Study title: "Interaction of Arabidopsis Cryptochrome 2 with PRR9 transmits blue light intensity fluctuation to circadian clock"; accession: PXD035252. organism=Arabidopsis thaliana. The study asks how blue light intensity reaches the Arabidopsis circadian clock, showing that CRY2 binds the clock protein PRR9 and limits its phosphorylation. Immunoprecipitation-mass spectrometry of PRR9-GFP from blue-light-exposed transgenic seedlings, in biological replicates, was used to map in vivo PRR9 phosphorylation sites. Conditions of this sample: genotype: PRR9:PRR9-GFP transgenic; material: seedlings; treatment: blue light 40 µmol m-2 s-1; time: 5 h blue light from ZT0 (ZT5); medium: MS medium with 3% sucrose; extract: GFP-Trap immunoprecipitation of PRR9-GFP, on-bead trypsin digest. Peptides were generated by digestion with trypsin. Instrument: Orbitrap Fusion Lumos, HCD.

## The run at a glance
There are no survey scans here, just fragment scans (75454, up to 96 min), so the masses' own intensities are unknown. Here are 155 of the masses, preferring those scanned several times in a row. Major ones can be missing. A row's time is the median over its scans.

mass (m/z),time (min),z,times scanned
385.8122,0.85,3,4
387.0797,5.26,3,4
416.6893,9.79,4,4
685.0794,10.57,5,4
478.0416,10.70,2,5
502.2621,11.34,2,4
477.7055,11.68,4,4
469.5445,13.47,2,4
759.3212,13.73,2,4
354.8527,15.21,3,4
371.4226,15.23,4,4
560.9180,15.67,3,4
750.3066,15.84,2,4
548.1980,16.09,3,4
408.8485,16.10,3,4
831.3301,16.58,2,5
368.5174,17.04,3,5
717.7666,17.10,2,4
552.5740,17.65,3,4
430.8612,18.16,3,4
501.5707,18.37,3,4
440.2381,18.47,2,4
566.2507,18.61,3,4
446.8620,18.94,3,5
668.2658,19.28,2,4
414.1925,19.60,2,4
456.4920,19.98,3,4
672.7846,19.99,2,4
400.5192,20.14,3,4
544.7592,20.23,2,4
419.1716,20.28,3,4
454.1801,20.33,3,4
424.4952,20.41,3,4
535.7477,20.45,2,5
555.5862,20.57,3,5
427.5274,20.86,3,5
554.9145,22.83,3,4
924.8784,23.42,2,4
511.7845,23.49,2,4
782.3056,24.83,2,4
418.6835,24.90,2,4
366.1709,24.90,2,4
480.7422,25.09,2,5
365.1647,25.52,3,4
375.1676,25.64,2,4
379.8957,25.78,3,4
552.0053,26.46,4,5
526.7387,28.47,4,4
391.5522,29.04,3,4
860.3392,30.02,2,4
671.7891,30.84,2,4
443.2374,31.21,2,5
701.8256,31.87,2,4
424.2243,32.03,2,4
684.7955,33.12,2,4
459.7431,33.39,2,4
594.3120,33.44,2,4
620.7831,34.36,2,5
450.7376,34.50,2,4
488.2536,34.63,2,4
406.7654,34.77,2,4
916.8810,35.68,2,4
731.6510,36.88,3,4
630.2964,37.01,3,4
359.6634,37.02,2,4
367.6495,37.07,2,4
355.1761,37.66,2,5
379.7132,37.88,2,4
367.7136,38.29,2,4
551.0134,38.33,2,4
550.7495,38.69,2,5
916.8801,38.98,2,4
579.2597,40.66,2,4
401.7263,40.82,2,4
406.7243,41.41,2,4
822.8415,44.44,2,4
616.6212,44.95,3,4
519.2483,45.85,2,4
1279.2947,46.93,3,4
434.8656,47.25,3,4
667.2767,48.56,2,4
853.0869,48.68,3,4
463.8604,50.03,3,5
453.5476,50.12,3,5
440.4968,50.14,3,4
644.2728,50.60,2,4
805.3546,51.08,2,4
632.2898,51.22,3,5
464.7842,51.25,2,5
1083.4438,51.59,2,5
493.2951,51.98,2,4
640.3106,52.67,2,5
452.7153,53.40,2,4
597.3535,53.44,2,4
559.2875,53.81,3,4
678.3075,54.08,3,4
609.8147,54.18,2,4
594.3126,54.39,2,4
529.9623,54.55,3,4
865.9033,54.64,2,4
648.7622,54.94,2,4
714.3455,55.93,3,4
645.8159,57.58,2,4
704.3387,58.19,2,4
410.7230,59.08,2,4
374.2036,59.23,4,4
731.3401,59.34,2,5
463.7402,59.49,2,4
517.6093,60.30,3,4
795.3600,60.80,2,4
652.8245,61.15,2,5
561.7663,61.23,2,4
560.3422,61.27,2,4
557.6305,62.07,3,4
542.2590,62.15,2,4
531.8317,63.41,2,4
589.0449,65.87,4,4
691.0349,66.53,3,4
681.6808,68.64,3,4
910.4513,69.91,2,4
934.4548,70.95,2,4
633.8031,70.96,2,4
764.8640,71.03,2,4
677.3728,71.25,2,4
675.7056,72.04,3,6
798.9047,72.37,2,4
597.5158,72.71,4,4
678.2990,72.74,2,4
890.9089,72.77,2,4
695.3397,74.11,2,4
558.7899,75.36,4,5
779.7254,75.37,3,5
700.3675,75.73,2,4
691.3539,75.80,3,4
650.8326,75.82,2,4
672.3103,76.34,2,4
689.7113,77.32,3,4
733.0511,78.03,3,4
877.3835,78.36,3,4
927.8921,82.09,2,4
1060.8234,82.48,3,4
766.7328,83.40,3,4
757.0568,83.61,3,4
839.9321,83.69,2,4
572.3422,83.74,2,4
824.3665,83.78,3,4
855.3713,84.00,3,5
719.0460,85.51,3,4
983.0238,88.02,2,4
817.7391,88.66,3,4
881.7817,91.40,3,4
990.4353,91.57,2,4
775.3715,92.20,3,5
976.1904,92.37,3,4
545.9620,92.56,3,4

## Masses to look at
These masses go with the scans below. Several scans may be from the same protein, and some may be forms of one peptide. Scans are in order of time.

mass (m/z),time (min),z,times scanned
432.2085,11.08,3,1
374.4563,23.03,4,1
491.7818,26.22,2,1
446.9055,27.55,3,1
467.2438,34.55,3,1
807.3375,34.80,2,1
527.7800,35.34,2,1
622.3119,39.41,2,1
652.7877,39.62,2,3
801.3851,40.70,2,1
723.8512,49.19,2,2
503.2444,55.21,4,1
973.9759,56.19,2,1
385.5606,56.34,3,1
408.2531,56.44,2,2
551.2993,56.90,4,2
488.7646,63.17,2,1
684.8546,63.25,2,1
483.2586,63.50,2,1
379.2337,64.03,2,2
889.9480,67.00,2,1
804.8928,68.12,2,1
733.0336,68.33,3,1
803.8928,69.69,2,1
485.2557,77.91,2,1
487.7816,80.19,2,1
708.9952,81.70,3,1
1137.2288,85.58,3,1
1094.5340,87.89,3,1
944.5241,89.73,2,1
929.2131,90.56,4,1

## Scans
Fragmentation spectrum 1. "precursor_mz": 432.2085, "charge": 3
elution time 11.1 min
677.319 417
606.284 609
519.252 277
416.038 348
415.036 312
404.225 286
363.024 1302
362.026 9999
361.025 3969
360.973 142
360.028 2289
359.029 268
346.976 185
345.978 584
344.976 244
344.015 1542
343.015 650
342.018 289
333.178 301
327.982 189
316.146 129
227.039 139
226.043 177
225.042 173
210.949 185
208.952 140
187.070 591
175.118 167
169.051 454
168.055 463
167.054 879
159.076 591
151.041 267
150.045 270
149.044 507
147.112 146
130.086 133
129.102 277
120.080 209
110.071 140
Top candidate: none found

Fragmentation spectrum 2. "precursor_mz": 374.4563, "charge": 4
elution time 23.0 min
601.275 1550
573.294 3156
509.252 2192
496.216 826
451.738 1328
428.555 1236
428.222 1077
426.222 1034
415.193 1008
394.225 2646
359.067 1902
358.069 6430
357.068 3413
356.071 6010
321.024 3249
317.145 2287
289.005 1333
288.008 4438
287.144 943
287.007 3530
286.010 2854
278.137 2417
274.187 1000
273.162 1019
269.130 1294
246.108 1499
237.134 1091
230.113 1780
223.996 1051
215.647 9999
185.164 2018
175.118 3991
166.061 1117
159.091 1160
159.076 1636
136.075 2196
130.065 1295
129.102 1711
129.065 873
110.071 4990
Top candidate: LVHKDDIEDVRR, probability 99%
Identified fragments: 110.07 = immonium H; 175.12 = y1; 185.16 = a2; 215.65 = y3 2+; 273.16 = y4 2+; 394.23 = y6 2+; 428.22 = y10 3+; 428.56 = y10 3+ 13C; 451.74 = y7 2+; 496.22 = HKDD internal; 509.25 = y8 2+; 573.29 = y9 2+

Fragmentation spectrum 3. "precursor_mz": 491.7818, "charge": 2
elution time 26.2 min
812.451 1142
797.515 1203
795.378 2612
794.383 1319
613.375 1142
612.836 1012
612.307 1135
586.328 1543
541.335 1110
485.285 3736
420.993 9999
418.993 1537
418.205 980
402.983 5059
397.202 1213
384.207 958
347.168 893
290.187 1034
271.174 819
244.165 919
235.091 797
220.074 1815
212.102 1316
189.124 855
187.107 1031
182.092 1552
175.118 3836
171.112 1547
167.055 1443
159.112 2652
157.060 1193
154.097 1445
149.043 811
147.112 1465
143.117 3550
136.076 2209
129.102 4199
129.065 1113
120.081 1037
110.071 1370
Top candidate: AVEAAPVTPK, probability 90%
Identified fragments: 129.10 = y1-H2O; 143.12 = a2; 147.11 = y1; 171.11 = b2; 244.17 = y2; 271.17 = y5 2+; 541.34 = y5; 812.45 = y8

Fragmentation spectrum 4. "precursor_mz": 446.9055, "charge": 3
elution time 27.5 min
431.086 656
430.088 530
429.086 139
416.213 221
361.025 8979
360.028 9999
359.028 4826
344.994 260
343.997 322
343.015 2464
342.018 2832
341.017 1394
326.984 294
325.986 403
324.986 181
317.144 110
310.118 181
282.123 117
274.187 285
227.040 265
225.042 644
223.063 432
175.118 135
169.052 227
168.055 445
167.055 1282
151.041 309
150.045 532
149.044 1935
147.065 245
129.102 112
Top candidate: LVHKDDIEDVR, probability 60%
Identified fragments: 175.12 = y1; 274.19 = y2

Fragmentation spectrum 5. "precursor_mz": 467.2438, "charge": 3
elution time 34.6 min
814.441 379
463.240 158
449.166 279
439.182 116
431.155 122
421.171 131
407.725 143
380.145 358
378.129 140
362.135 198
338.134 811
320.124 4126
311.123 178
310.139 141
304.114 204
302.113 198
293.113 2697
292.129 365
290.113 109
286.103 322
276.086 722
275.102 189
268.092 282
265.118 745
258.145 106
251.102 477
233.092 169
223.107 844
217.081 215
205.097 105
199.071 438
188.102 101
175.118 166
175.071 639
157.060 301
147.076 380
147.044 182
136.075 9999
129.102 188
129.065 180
Top candidate: NTAGIEPEDVAKR, probability 60%
Identified fragments: 175.12 = y1; 188.10 = a2; 199.07 = b2-NH3; 407.73 = y7 2+; 463.24 = y8-H2O 2+; 814.44 = y7

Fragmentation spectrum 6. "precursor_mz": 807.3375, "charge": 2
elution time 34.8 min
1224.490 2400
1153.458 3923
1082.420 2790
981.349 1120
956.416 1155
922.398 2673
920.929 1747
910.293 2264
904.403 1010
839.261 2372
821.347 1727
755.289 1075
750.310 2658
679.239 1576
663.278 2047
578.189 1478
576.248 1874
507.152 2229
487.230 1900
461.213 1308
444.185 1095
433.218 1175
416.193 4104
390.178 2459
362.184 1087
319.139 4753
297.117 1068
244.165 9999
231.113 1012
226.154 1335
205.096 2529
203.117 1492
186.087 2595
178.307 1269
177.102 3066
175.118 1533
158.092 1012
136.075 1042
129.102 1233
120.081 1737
Top candidate: GFNAAAC(+57.02)TASSGC(+57.02)DPK, probability 99%
Identified fragments: 120.08 = immonium F; 129.10 = y1-H2O; 158.09 = NA-CO internal; 177.10 = a2; 186.09 = NA internal; 205.10 = b2; 226.15 = y2-H2O; 244.17 = y2; 319.14 = b3; 362.18 = a4; 390.18 = b4; 433.22 = a5; 444.19 = b5-NH3; 461.21 = b5; 576.25 = y5; 663.28 = y6; 750.31 = y7; 821.35 = y8; 922.40 = y9; 1082.42 = y10; 1153.46 = y11; 1224.49 = y12

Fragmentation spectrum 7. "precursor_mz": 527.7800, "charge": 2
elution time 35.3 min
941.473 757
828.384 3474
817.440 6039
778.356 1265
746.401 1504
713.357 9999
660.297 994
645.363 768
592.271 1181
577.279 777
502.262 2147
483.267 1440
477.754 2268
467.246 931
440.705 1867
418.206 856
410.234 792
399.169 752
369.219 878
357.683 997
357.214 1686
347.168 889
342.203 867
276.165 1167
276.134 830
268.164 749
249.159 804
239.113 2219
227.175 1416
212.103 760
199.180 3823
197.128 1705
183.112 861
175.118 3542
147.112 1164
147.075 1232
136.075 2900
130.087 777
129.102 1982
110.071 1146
Top candidate: ILDPNPETR, probability 98%
Identified fragments: 175.12 = y1; 199.18 = a2; 227.18 = b2; 276.17 = y2; 342.20 = b3; 502.26 = y4; 713.36 = y6; 828.38 = y7; 941.47 = y8

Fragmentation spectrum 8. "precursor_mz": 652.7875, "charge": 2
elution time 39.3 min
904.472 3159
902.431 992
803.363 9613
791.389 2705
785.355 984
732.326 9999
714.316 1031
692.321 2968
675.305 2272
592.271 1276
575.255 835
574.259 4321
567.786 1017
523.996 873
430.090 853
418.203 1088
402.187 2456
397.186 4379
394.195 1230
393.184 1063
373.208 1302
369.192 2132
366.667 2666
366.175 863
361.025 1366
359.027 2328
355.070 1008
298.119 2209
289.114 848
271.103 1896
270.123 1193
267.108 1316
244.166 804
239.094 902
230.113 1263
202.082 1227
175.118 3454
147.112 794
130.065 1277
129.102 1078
Top candidate: unassigned

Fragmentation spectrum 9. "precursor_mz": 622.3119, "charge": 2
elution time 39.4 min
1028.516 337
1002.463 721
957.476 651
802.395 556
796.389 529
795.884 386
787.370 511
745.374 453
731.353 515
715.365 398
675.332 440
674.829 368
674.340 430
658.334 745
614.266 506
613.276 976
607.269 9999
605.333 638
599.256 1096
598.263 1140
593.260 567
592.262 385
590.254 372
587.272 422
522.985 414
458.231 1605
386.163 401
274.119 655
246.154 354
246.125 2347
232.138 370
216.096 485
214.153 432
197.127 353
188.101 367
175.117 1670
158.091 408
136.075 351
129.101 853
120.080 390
Top candidate: NTAGIEPEDVAK, probability 90%
Identified fragments: 129.10 = y1-H2O; 188.10 = a2; 216.10 = b2; 658.33 = y6; 787.37 = y7; 957.48 = y9; 1028.52 = y10

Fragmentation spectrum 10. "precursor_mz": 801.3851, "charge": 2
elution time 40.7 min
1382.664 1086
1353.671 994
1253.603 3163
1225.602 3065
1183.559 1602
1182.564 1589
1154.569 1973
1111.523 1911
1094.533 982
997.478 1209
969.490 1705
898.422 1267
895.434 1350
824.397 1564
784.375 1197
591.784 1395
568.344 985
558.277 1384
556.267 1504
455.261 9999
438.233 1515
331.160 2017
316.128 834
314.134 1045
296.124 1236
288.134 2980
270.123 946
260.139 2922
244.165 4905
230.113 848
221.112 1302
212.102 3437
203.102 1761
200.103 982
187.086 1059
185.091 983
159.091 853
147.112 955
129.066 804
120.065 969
Top candidate: TWGGRPENVNAAQTT, probability 99%
Identified fragments: 120.07 = y1; 159.09 = immonium W; 200.10 = AQ internal; 203.10 = y2-H2O; 212.10 = QT-H2O internal; 221.11 = y2; 230.11 = QT internal; 260.14 = a2; 270.12 = b2-H2O; 288.13 = b2; 331.16 = y3-H2O; 556.27 = b10 2+; 558.28 = b5; 591.78 = b11 2+; 784.38 = b7; 898.42 = b8; 969.49 = a9; 997.48 = b9; 1111.52 = b10; 1154.57 = a11; 1182.56 = b11; 1183.56 = y11-NH3; 1225.60 = a12; 1253.60 = b12

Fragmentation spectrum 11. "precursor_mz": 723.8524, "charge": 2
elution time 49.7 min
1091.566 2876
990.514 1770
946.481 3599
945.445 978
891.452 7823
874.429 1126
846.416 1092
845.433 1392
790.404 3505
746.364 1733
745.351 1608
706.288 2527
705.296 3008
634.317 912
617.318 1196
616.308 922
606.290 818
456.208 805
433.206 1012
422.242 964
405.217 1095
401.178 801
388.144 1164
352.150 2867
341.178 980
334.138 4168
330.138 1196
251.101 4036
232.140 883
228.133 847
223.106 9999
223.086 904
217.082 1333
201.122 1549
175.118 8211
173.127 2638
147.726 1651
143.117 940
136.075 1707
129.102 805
Top candidate: DTNGLTVENNELK, probability 90%
Identified fragments: 129.10 = y1-H2O; 217.08 = b2; 388.14 = b4; 617.32 = y5; 746.36 = y6; 845.43 = y7; 946.48 = y8

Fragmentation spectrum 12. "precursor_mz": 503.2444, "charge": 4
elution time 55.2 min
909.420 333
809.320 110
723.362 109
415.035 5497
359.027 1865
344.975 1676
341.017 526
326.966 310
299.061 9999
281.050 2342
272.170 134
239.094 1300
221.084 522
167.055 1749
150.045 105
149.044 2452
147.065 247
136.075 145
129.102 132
Top candidate: KYFHQLIDGVDYC(+57.02)HSK, probability 60%
Identified fragments: 129.10 = y1-H2O; 136.08 = immonium Y; 809.32 = y6

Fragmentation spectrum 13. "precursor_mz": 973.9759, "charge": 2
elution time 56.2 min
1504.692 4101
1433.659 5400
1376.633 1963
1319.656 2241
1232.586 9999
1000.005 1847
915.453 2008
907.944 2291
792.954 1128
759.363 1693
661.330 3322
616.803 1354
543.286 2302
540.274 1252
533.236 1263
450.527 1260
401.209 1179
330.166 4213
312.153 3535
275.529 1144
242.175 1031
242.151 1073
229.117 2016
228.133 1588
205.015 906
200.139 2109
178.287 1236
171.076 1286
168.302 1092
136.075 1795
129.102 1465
Top candidate: IDTIAGGSPGYGVSESPSPR, probability 90%
Identified fragments: 136.08 = immonium Y; 229.12 = b2; 242.15 = IAG internal; 312.15 = b3-H2O; 330.17 = b3; 543.29 = y5; 616.80 = y12 2+; 759.36 = y7; 915.45 = y9; 1232.59 = y12; 1376.63 = y14; 1433.66 = y15; 1504.69 = y16

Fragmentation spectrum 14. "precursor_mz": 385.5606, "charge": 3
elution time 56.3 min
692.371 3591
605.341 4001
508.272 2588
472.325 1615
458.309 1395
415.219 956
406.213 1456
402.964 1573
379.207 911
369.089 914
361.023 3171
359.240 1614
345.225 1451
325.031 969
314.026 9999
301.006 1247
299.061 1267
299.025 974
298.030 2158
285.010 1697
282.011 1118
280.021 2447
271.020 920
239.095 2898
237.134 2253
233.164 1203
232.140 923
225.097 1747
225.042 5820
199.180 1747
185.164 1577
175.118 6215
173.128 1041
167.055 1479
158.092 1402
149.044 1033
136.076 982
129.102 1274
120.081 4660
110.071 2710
Top candidate: LLVHSPYIGR, probability 99%
Identified fragments: 110.07 = immonium H; 136.08 = immonium Y; 158.09 = y1-NH3; 175.12 = y1; 199.18 = a2; 232.14 = y2; 345.23 = y3; 406.21 = y7-H2O 2+; 415.22 = y7 2+; 605.34 = y5; 692.37 = y6

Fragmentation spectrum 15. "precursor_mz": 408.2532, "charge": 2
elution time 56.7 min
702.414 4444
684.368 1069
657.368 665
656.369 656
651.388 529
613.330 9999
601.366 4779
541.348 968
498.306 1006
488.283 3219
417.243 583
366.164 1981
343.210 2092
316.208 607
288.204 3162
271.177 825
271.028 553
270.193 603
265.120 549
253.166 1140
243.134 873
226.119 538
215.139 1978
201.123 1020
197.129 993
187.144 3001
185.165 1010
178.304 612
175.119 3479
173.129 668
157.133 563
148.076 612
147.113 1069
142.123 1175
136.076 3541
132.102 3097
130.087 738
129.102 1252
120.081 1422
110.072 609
Top candidate: ITIAEIR, probability 98%
Identified fragments: 175.12 = y1; 187.14 = a2; 197.13 = b2-H2O; 215.14 = b2; 270.19 = y2-H2O; 271.18 = y2-NH3; 288.20 = y2; 417.24 = y3; 488.28 = y4; 601.37 = y5; 702.41 = y6

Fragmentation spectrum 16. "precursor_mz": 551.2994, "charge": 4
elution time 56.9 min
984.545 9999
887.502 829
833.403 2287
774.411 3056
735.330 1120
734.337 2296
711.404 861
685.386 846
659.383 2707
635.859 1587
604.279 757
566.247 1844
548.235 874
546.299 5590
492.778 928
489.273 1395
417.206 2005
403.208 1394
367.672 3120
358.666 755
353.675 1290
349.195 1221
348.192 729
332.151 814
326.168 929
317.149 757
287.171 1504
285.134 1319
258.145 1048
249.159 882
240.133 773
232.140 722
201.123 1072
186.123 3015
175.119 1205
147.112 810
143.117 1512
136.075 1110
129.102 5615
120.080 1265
Top candidate: FHGHSPAVVTGKPIDLGGSLGR, probability 99%
Identified fragments: 120.08 = immonium F; 175.12 = y1; 186.12 = GK internal; 201.12 = VT internal; 232.14 = y2; 240.13 = VTG-H2O internal; 258.15 = VTG internal; 285.13 = b2; 287.17 = TGK internal; 326.17 = PID internal; 332.15 = b6 2+; 358.67 = b7-H2O 2+; 367.67 = b7 2+; 417.21 = b8 2+; 489.27 = y5; 492.78 = y10 2+; 546.30 = y6; 548.24 = b5-H2O; 566.25 = b5; 635.86 = y13 2+; 659.38 = y7; 685.39 = y14 2+; 734.34 = b7; 774.41 = y8; 833.40 = b8; 887.50 = y9; 984.55 = y10

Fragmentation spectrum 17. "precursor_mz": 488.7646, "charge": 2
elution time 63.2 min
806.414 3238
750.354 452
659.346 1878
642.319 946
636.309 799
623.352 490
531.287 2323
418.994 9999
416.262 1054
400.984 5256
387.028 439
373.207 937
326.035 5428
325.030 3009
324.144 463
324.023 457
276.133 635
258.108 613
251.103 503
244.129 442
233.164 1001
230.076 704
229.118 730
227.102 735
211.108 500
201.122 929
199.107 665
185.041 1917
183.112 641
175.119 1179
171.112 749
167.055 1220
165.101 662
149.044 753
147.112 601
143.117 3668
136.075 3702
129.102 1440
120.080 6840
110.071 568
Top candidate: GIFQDQLR, probability 99%
Identified fragments: 120.08 = immonium F; 143.12 = a2; 171.11 = b2; 175.12 = y1; 416.26 = y3; 531.29 = y4; 642.32 = y5-NH3; 659.35 = y5; 806.41 = y6

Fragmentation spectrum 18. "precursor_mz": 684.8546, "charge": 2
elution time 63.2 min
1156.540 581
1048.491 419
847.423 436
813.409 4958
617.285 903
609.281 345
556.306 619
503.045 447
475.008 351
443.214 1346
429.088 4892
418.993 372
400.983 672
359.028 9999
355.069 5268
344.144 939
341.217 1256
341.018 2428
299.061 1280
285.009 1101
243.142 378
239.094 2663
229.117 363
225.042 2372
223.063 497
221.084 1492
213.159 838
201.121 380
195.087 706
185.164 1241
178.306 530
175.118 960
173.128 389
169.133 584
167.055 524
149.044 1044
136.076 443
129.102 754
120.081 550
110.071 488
Top candidate: VIDDIPVPSEER, probability 90%
Identified fragments: 175.12 = y1; 185.16 = a2; 213.16 = b2; 344.14 = IDD internal; 443.21 = b4; 556.31 = b5; 617.29 = y5; 813.41 = y7; 1156.54 = y10

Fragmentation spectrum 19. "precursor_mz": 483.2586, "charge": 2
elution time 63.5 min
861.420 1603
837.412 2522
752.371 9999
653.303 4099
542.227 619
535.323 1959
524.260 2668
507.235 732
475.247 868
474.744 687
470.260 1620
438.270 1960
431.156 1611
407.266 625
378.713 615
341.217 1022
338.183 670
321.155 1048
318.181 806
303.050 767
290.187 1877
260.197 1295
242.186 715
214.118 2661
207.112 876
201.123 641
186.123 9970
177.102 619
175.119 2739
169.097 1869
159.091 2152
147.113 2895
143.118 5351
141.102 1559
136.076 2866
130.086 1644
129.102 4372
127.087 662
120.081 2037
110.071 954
Top candidate: KDEWFLK, probability 99%
Identified fragments: 120.08 = immonium F; 129.10 = y1-H2O; 130.09 = y1-NH3; 147.11 = y1; 159.09 = immonium W; 242.19 = y2-H2O; 260.20 = y2; 407.27 = y3; 474.74 = precursor-NH3 2+; 542.23 = b4-NH3; 837.41 = y6

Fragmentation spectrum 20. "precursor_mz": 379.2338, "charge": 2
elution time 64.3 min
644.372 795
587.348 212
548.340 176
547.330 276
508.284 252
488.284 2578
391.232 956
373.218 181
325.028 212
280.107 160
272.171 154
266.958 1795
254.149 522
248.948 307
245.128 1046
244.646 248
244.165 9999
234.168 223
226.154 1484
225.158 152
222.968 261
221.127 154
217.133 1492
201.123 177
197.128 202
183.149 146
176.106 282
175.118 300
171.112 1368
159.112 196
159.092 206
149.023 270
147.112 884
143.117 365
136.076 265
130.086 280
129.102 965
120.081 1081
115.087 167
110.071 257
Top candidate: LGVPFPK, probability 99%
Identified fragments: 120.08 = immonium F; 129.10 = y1-H2O; 130.09 = y1-NH3; 143.12 = a2; 147.11 = y1; 171.11 = b2; 197.13 = VP internal; 217.13 = PF-CO internal; 226.15 = y2-H2O; 244.17 = y2; 244.65 = y4 2+; 245.13 = PF internal; 254.15 = GVP internal; 391.23 = y3; 488.28 = y4; 587.35 = y5; 644.37 = y6

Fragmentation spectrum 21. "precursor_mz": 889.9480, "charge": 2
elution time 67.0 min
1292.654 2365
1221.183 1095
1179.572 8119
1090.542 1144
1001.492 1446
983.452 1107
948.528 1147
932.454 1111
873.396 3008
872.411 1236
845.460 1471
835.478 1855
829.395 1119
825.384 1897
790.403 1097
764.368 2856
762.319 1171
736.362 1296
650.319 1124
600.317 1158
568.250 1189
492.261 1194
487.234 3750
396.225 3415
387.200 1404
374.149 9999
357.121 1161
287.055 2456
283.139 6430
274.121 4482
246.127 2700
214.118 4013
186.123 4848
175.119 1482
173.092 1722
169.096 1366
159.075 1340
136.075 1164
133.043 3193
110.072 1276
Top candidate: NVC(+57.02)IIPVSAHGTNPASAA, probability 90%
Identified fragments: 110.07 = immonium H; 133.04 = immonium C(cam); 159.08 = SA internal; 169.10 = PA internal; 186.12 = a2; 214.12 = b2; 246.13 = C(+57.02)I-CO internal; 274.12 = C(+57.02)I internal; 283.14 = NPA internal; 357.12 = b3-NH3; 374.15 = b3; 487.23 = b4; 600.32 = b5; 825.38 = y9; 983.45 = y11; 1179.57 = y13; 1292.65 = y14

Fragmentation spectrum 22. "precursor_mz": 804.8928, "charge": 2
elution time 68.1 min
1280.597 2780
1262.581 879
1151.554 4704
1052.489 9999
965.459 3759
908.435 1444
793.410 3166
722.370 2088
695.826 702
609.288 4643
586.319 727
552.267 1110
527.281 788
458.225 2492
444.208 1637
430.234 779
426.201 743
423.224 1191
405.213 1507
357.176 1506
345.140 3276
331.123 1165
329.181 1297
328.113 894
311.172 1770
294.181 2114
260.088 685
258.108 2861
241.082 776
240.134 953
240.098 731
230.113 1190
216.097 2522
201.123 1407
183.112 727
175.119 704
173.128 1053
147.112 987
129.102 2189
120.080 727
Top candidate: LSQEVSGDALGEEFK, probability 65%; alternatively ISQEVSGDALGEEFK, probability 30%
Identified fragments (first sequence): 120.08 = immonium F; 129.10 = y1-H2O; 147.11 = y1; 173.13 = a2; 183.11 = b2-H2O; 201.12 = b2; 216.10 = SQ internal; 230.11 = QE-CO internal; 240.10 = QE-H2O internal; 258.11 = QE internal; 260.09 = SGD internal; 294.18 = y2; 311.17 = b3-H2O; 329.18 = b3; 331.12 = SGDA internal; 345.14 = SQE internal; 357.18 = QEV internal; 405.21 = y3-H2O; 423.22 = y3; 444.21 = SQEV internal; 458.23 = b4; 552.27 = y4; 609.29 = y5; 695.83 = y13-H2O 2+; 722.37 = y6; 793.41 = y7; 908.44 = y8; 965.46 = y9; 1052.49 = y10; 1151.55 = y11; 1262.58 = y12-H2O; 1280.60 = y12

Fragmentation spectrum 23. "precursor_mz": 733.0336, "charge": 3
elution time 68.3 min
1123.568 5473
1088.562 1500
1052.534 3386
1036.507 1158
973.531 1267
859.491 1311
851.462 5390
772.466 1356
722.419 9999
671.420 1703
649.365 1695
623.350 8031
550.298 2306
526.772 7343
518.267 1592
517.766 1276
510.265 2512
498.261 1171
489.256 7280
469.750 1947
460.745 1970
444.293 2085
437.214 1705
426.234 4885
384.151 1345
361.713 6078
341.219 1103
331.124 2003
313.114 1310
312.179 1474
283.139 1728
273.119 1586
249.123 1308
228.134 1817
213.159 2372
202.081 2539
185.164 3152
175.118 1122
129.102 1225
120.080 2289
Top candidate: EFIKNDNTFDNSTNIAVVR, probability 90%
Identified fragments: 120.08 = immonium F; 175.12 = y1; 249.12 = a2; 444.29 = y4; 671.42 = y6; 772.47 = y7; 859.49 = y8; 973.53 = y9; 1088.56 = y10

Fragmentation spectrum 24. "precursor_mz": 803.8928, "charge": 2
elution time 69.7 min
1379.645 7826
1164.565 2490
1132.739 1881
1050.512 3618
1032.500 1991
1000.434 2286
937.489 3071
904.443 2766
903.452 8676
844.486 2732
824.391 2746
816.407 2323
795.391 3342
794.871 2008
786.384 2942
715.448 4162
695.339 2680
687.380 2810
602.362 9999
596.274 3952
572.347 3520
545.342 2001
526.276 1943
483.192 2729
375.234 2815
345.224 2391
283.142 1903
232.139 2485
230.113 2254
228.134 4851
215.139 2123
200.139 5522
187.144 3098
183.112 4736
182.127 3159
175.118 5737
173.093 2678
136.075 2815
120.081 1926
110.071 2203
Top candidate: QVTNNFSEDNILGR, probability 99%
Identified fragments: 120.08 = immonium F; 175.12 = y1; 200.14 = a2; 228.13 = b2; 232.14 = y2; 345.22 = y3; 572.35 = y5; 687.38 = y6; 795.39 = precursor-NH3 2+; 816.41 = y7; 903.45 = y8; 1032.50 = y9-H2O; 1050.51 = y9; 1164.57 = y10; 1379.65 = y12

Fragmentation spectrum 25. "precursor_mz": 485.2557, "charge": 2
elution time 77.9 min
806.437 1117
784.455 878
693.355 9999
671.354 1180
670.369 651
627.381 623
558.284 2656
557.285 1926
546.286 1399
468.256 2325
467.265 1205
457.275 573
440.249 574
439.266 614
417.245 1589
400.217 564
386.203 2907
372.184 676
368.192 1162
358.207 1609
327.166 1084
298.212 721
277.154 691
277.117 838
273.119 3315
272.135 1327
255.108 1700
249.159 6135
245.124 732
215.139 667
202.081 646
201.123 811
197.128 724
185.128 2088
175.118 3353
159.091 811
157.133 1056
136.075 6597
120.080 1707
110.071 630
Top candidate: YIFELER, probability 99%
Identified fragments: 120.08 = immonium F; 136.08 = immonium Y; 175.12 = y1; 249.16 = a2; 277.12 = FE internal; 277.15 = b2; 400.22 = y3-NH3; 417.25 = y3; 546.29 = y4; 693.36 = y5; 806.44 = y6

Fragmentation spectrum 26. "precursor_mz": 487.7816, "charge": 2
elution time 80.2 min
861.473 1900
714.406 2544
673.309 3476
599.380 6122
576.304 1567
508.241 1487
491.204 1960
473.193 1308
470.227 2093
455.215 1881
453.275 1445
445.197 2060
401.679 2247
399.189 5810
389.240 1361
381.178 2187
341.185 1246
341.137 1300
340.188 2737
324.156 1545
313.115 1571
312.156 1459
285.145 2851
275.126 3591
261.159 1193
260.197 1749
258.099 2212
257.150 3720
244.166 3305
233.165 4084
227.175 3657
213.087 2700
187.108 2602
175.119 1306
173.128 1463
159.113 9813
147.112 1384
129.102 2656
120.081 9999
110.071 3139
Top candidate: IFDPIEIK, probability 99%
Identified fragments: 120.08 = immonium F; 129.10 = y1-H2O; 147.11 = y1; 233.17 = a2; 260.20 = y2; 261.16 = b2; 340.19 = PIE internal; 389.24 = y3; 453.28 = PIEI internal; 455.22 = DPIE internal; 599.38 = y5; 714.41 = y6; 861.47 = y7

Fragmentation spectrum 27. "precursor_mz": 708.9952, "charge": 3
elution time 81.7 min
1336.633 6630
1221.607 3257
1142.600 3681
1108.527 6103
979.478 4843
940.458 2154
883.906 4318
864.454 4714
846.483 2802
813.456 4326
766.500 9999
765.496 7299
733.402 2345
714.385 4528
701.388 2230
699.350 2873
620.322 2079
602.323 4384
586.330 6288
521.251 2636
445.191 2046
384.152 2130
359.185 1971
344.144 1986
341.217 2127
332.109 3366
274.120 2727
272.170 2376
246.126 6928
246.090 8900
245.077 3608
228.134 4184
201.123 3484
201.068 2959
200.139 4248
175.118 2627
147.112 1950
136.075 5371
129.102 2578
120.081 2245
Top candidate: MNLSDEVDLEDYVSRPDK, probability 99%
Identified fragments: 129.10 = y1-H2O; 136.08 = immonium Y; 147.11 = y1; 246.09 = b2; 332.11 = SDE internal; 344.14 = DEV internal; 445.19 = LSDE internal; 602.32 = y5; 701.39 = y6; 864.45 = y7; 979.48 = y8; 1108.53 = y9; 1221.61 = y10; 1336.63 = y11

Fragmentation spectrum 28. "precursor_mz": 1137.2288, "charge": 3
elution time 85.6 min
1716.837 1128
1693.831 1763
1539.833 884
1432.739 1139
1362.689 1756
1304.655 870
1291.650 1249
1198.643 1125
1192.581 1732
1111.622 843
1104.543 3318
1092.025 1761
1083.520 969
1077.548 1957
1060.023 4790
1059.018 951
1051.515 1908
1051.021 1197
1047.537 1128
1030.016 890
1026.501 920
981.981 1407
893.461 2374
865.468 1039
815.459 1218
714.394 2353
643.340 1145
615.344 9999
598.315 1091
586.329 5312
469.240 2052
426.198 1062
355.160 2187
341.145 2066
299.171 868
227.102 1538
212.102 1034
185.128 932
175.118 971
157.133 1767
Top candidate: AINTGWLHPSINQFNPEQAVDFDTVPNEKK, probability 90%
Identified fragments: 157.13 = a2; 185.13 = b2; 212.10 = NP internal; 227.10 = PE internal; 299.17 = b3; 341.15 = NPE internal; 355.16 = PEQ internal; 426.20 = PEQA internal; 469.24 = PNEK internal; 598.32 = y5-NH3; 615.34 = y5; 815.46 = y7; 865.47 = a8; 893.46 = b8; 1051.02 = b19-H2O 2+; 1051.52 = b19-NH3 2+; 1060.02 = b19 2+; 1077.55 = b10; 1192.58 = y10; 1291.65 = y11; 1362.69 = y12; 1432.74 = b13; 1693.83 = b15; 1716.84 = y15

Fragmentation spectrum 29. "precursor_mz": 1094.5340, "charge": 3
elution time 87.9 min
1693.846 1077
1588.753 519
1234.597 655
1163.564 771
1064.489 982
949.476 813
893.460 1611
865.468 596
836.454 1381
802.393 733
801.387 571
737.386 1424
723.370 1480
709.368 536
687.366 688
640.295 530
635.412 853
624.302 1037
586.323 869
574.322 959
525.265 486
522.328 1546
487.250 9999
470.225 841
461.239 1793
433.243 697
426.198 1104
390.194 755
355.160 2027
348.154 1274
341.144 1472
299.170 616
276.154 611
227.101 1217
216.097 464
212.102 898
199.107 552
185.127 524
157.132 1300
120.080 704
Compared with scan 28, this peptide measures about 128.08 Da lighter. Recurring here: scan 28's b2, b3, b8 and b15. Moved by the same mass: scan 28's y5 to 487.25 (y4 here), y7 to 687.37 (y6 here), y10 to 1064.49 (y9 here), y11 to 1163.56 (y10 here), y12 to 1234.60 (y11 here).
Top candidate: AINTGWLHPSINQFNPEQAVDFDTVPNEK, probability 99%
Identified fragments: 120.08 = immonium F; 157.13 = a2; 185.13 = b2; 199.11 = PE-CO internal; 212.10 = NP internal; 216.10 = NT internal; 227.10 = PE internal; 276.15 = y2; 299.17 = b3; 341.14 = NPE internal; 355.16 = PEQ internal; 390.19 = y3; 426.20 = PEQA internal; 470.23 = y4-NH3; 487.25 = y4; 525.27 = PEQAV internal; 586.32 = y5; 640.30 = PEQAVD internal; 687.37 = y6; 802.39 = y7; 865.47 = a8; 893.46 = b8; 949.48 = y8; 1064.49 = y9; 1163.56 = y10; 1234.60 = y11; 1588.75 = y14; 1693.85 = b15

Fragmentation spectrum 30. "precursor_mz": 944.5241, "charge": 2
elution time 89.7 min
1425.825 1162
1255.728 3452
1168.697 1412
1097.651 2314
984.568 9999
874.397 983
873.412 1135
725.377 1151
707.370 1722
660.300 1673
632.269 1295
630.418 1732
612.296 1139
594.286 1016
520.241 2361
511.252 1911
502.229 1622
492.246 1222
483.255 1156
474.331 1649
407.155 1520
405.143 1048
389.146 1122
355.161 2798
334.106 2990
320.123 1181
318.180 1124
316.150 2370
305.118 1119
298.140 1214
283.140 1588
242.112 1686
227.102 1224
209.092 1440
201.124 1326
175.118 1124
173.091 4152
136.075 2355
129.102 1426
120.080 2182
Top candidate: ISDFGLSALPEQGVTILK, probability 99%
Identified fragments: 120.08 = immonium F; 129.10 = y1-H2O; 201.12 = b2; 209.09 = PE-H2O internal; 227.10 = PE internal; 298.14 = b3-H2O; 316.15 = b3; 318.18 = FGL internal; 320.12 = DFG internal; 355.16 = PEQ internal; 407.16 = SDFG internal; 474.33 = y4; 492.25 = a5; 502.23 = b5-H2O; 511.25 = PEQGV internal; 520.24 = b5; 612.30 = PEQGVT internal; 630.42 = y6; 984.57 = y9; 1097.65 = y10; 1168.70 = y11; 1255.73 = y12; 1425.83 = y14

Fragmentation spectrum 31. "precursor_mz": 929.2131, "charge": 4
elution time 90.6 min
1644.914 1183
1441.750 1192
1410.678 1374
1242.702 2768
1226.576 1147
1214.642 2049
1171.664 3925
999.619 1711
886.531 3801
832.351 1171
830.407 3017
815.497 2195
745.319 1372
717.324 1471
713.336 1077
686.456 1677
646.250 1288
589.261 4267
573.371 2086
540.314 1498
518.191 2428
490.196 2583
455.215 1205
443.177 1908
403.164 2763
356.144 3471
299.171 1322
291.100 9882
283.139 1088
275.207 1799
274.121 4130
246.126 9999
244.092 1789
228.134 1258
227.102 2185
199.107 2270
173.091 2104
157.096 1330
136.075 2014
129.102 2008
Top candidate: C(+57.02)LEDAGVSPEEVNYINAHATSTLAGDLAEINAIKK, probability 90%
Identified fragments: 129.10 = y1-H2O; 136.08 = immonium Y; 157.10 = GV internal; 173.09 = AT internal; 199.11 = PE-CO internal; 227.10 = PE internal; 228.13 = IN internal; 244.09 = DAG internal; 246.13 = a2; 274.12 = b2; 275.21 = y2; 299.17 = INA internal; 356.14 = PEE internal; 403.16 = b3; 443.18 = SPEE internal; 455.22 = PEEV internal; 490.20 = a4; 518.19 = b4; 573.37 = y5; 646.25 = b6; 686.46 = y6; 717.32 = a7; 745.32 = b7; 815.50 = y7; 832.35 = b8; 886.53 = y8; 999.62 = y9; 1171.66 = y11; 1214.64 = y23 2+; 1242.70 = y12; 1441.75 = y27 2+; 1644.91 = y16

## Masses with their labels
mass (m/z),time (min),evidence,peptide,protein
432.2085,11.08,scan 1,unknown,-
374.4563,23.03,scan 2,LVHKDDIEDVRR,CPK3
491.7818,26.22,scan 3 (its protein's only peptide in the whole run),AVEAAPVTPK,OXP1 (rests on one peptide)
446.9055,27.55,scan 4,LVHKDDIEDVR (uncertain),"CPK3, if the peptide is right"
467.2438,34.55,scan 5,NTAGIEPEDVAKR (uncertain),"GLDP1 (or a close relative), if the peptide is right"
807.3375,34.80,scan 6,GFNAAAC(+57.02)TASSGC(+57.02)DPK,XTH15
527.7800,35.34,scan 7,ILDPNPETR,CIPK8 (or a close relative)
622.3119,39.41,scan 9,NTAGIEPEDVAK,GLDP1 (or a close relative)
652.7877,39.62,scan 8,unknown,-
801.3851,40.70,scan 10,TWGGRPENVNAAQTT,FBA2
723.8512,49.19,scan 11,DTNGLTVENNELK,POSF21
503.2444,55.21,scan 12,KYFHQLIDGVDYC(+57.02)HSK (uncertain),"CIPK8, if the peptide is right"
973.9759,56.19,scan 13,IDTIAGGSPGYGVSESPSPR,MQB2.8
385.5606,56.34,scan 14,LLVHSPYIGR,hypothetical protein (A0A178WDD2)
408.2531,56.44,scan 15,ITIAEIR,CIPK8
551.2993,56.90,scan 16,FHGHSPAVVTGKPIDLGGSLGR,GDH2 (or a close relative)
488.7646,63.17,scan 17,GIFQDQLR,MQB2.8
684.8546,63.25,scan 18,VIDDIPVPSEER,hypothetical protein (A0A178WDD2)
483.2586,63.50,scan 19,KDEWFLK,CIPK8
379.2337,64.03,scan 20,LGVPFPK,XTH15 (or a close relative)
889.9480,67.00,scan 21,NVC(+57.02)IIPVSAHGTNPASAA,GLDP1 (or a close relative)
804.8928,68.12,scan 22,LSQEVSGDALGEEFK (I or L uncertain),RPS6B (or a close relative)
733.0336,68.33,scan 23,EFIKNDNTFDNSTNIAVVR,At2g41040
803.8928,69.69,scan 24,QVTNNFSEDNILGR,TMK4
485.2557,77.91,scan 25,YIFELER,POSF21
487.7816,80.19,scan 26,IFDPIEIK,Leukocyte receptor cluster-like protein (A0A1P8B457)
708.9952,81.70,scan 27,MNLSDEVDLEDYVSRPDK,RPT3
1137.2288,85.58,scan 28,AINTGWLHPSINQFNPEQAVDFDTVPNEKK,KAS1
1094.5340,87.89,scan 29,AINTGWLHPSINQFNPEQAVDFDTVPNEK,KAS1
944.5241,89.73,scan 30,ISDFGLSALPEQGVTILK,CIPK8
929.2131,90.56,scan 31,C(+57.02)LEDAGVSPEEVNYINAHATSTLAGDLAEINAIKK,KAS1

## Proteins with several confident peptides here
- Scans 6 and 20: 2 peptides of Xyloglucan endotransglucosylase/hydrolase protein 15 (XTH15, Q38911). These scans cover residues 174-180 and 218-233 of its 289 residues. 1 of the peptides could also come from a close relative.
- Scans 7, 15, 19 and 30: 4 peptides of CBL-interacting serine/threonine-protein kinase 8 (CIPK8, Q9STV4). These scans cover residues 148-165 and 242-264 of its 445 residues. 1 of the peptides could also come from a close relative. Scan 12 may belong here too.
- Scans 9 and 21: 2 peptides of Glycine dehydrogenase (decarboxylating) 1, mitochondrial (GLDP1, Q94B78). These scans cover residues 662-679 and 895-906 of its 1037 residues. Each could also come from a close relative. Scan 5 may belong here too.
- Scans 11 and 25: 2 peptides of Probable transcription factor PosF21 (POSF21, Q04088). These scans cover residues 225-231 and 253-265 of its 398 residues.
- Scans 13 and 17: 2 peptides of P-loop containing nucleoside triphosphate hydrolases superfamily protein (MQB2.8, F4K7T1). These scans cover residues 115-134 and 632-639 of its 661 residues.
- Scans 14 and 18: 2 peptides of hypothetical protein (At1g51580, A0A178WDD2). These scans cover residues 54-65 and 364-373 of its 621 residues.
- Scans 28, 29 and 31: 3 peptides of 3-oxoacyl-[acyl-carrier-protein] synthase I, chloroplastic (KAS1, P52410). These scans cover residues 347-381 and 416-445 of its 473 residues.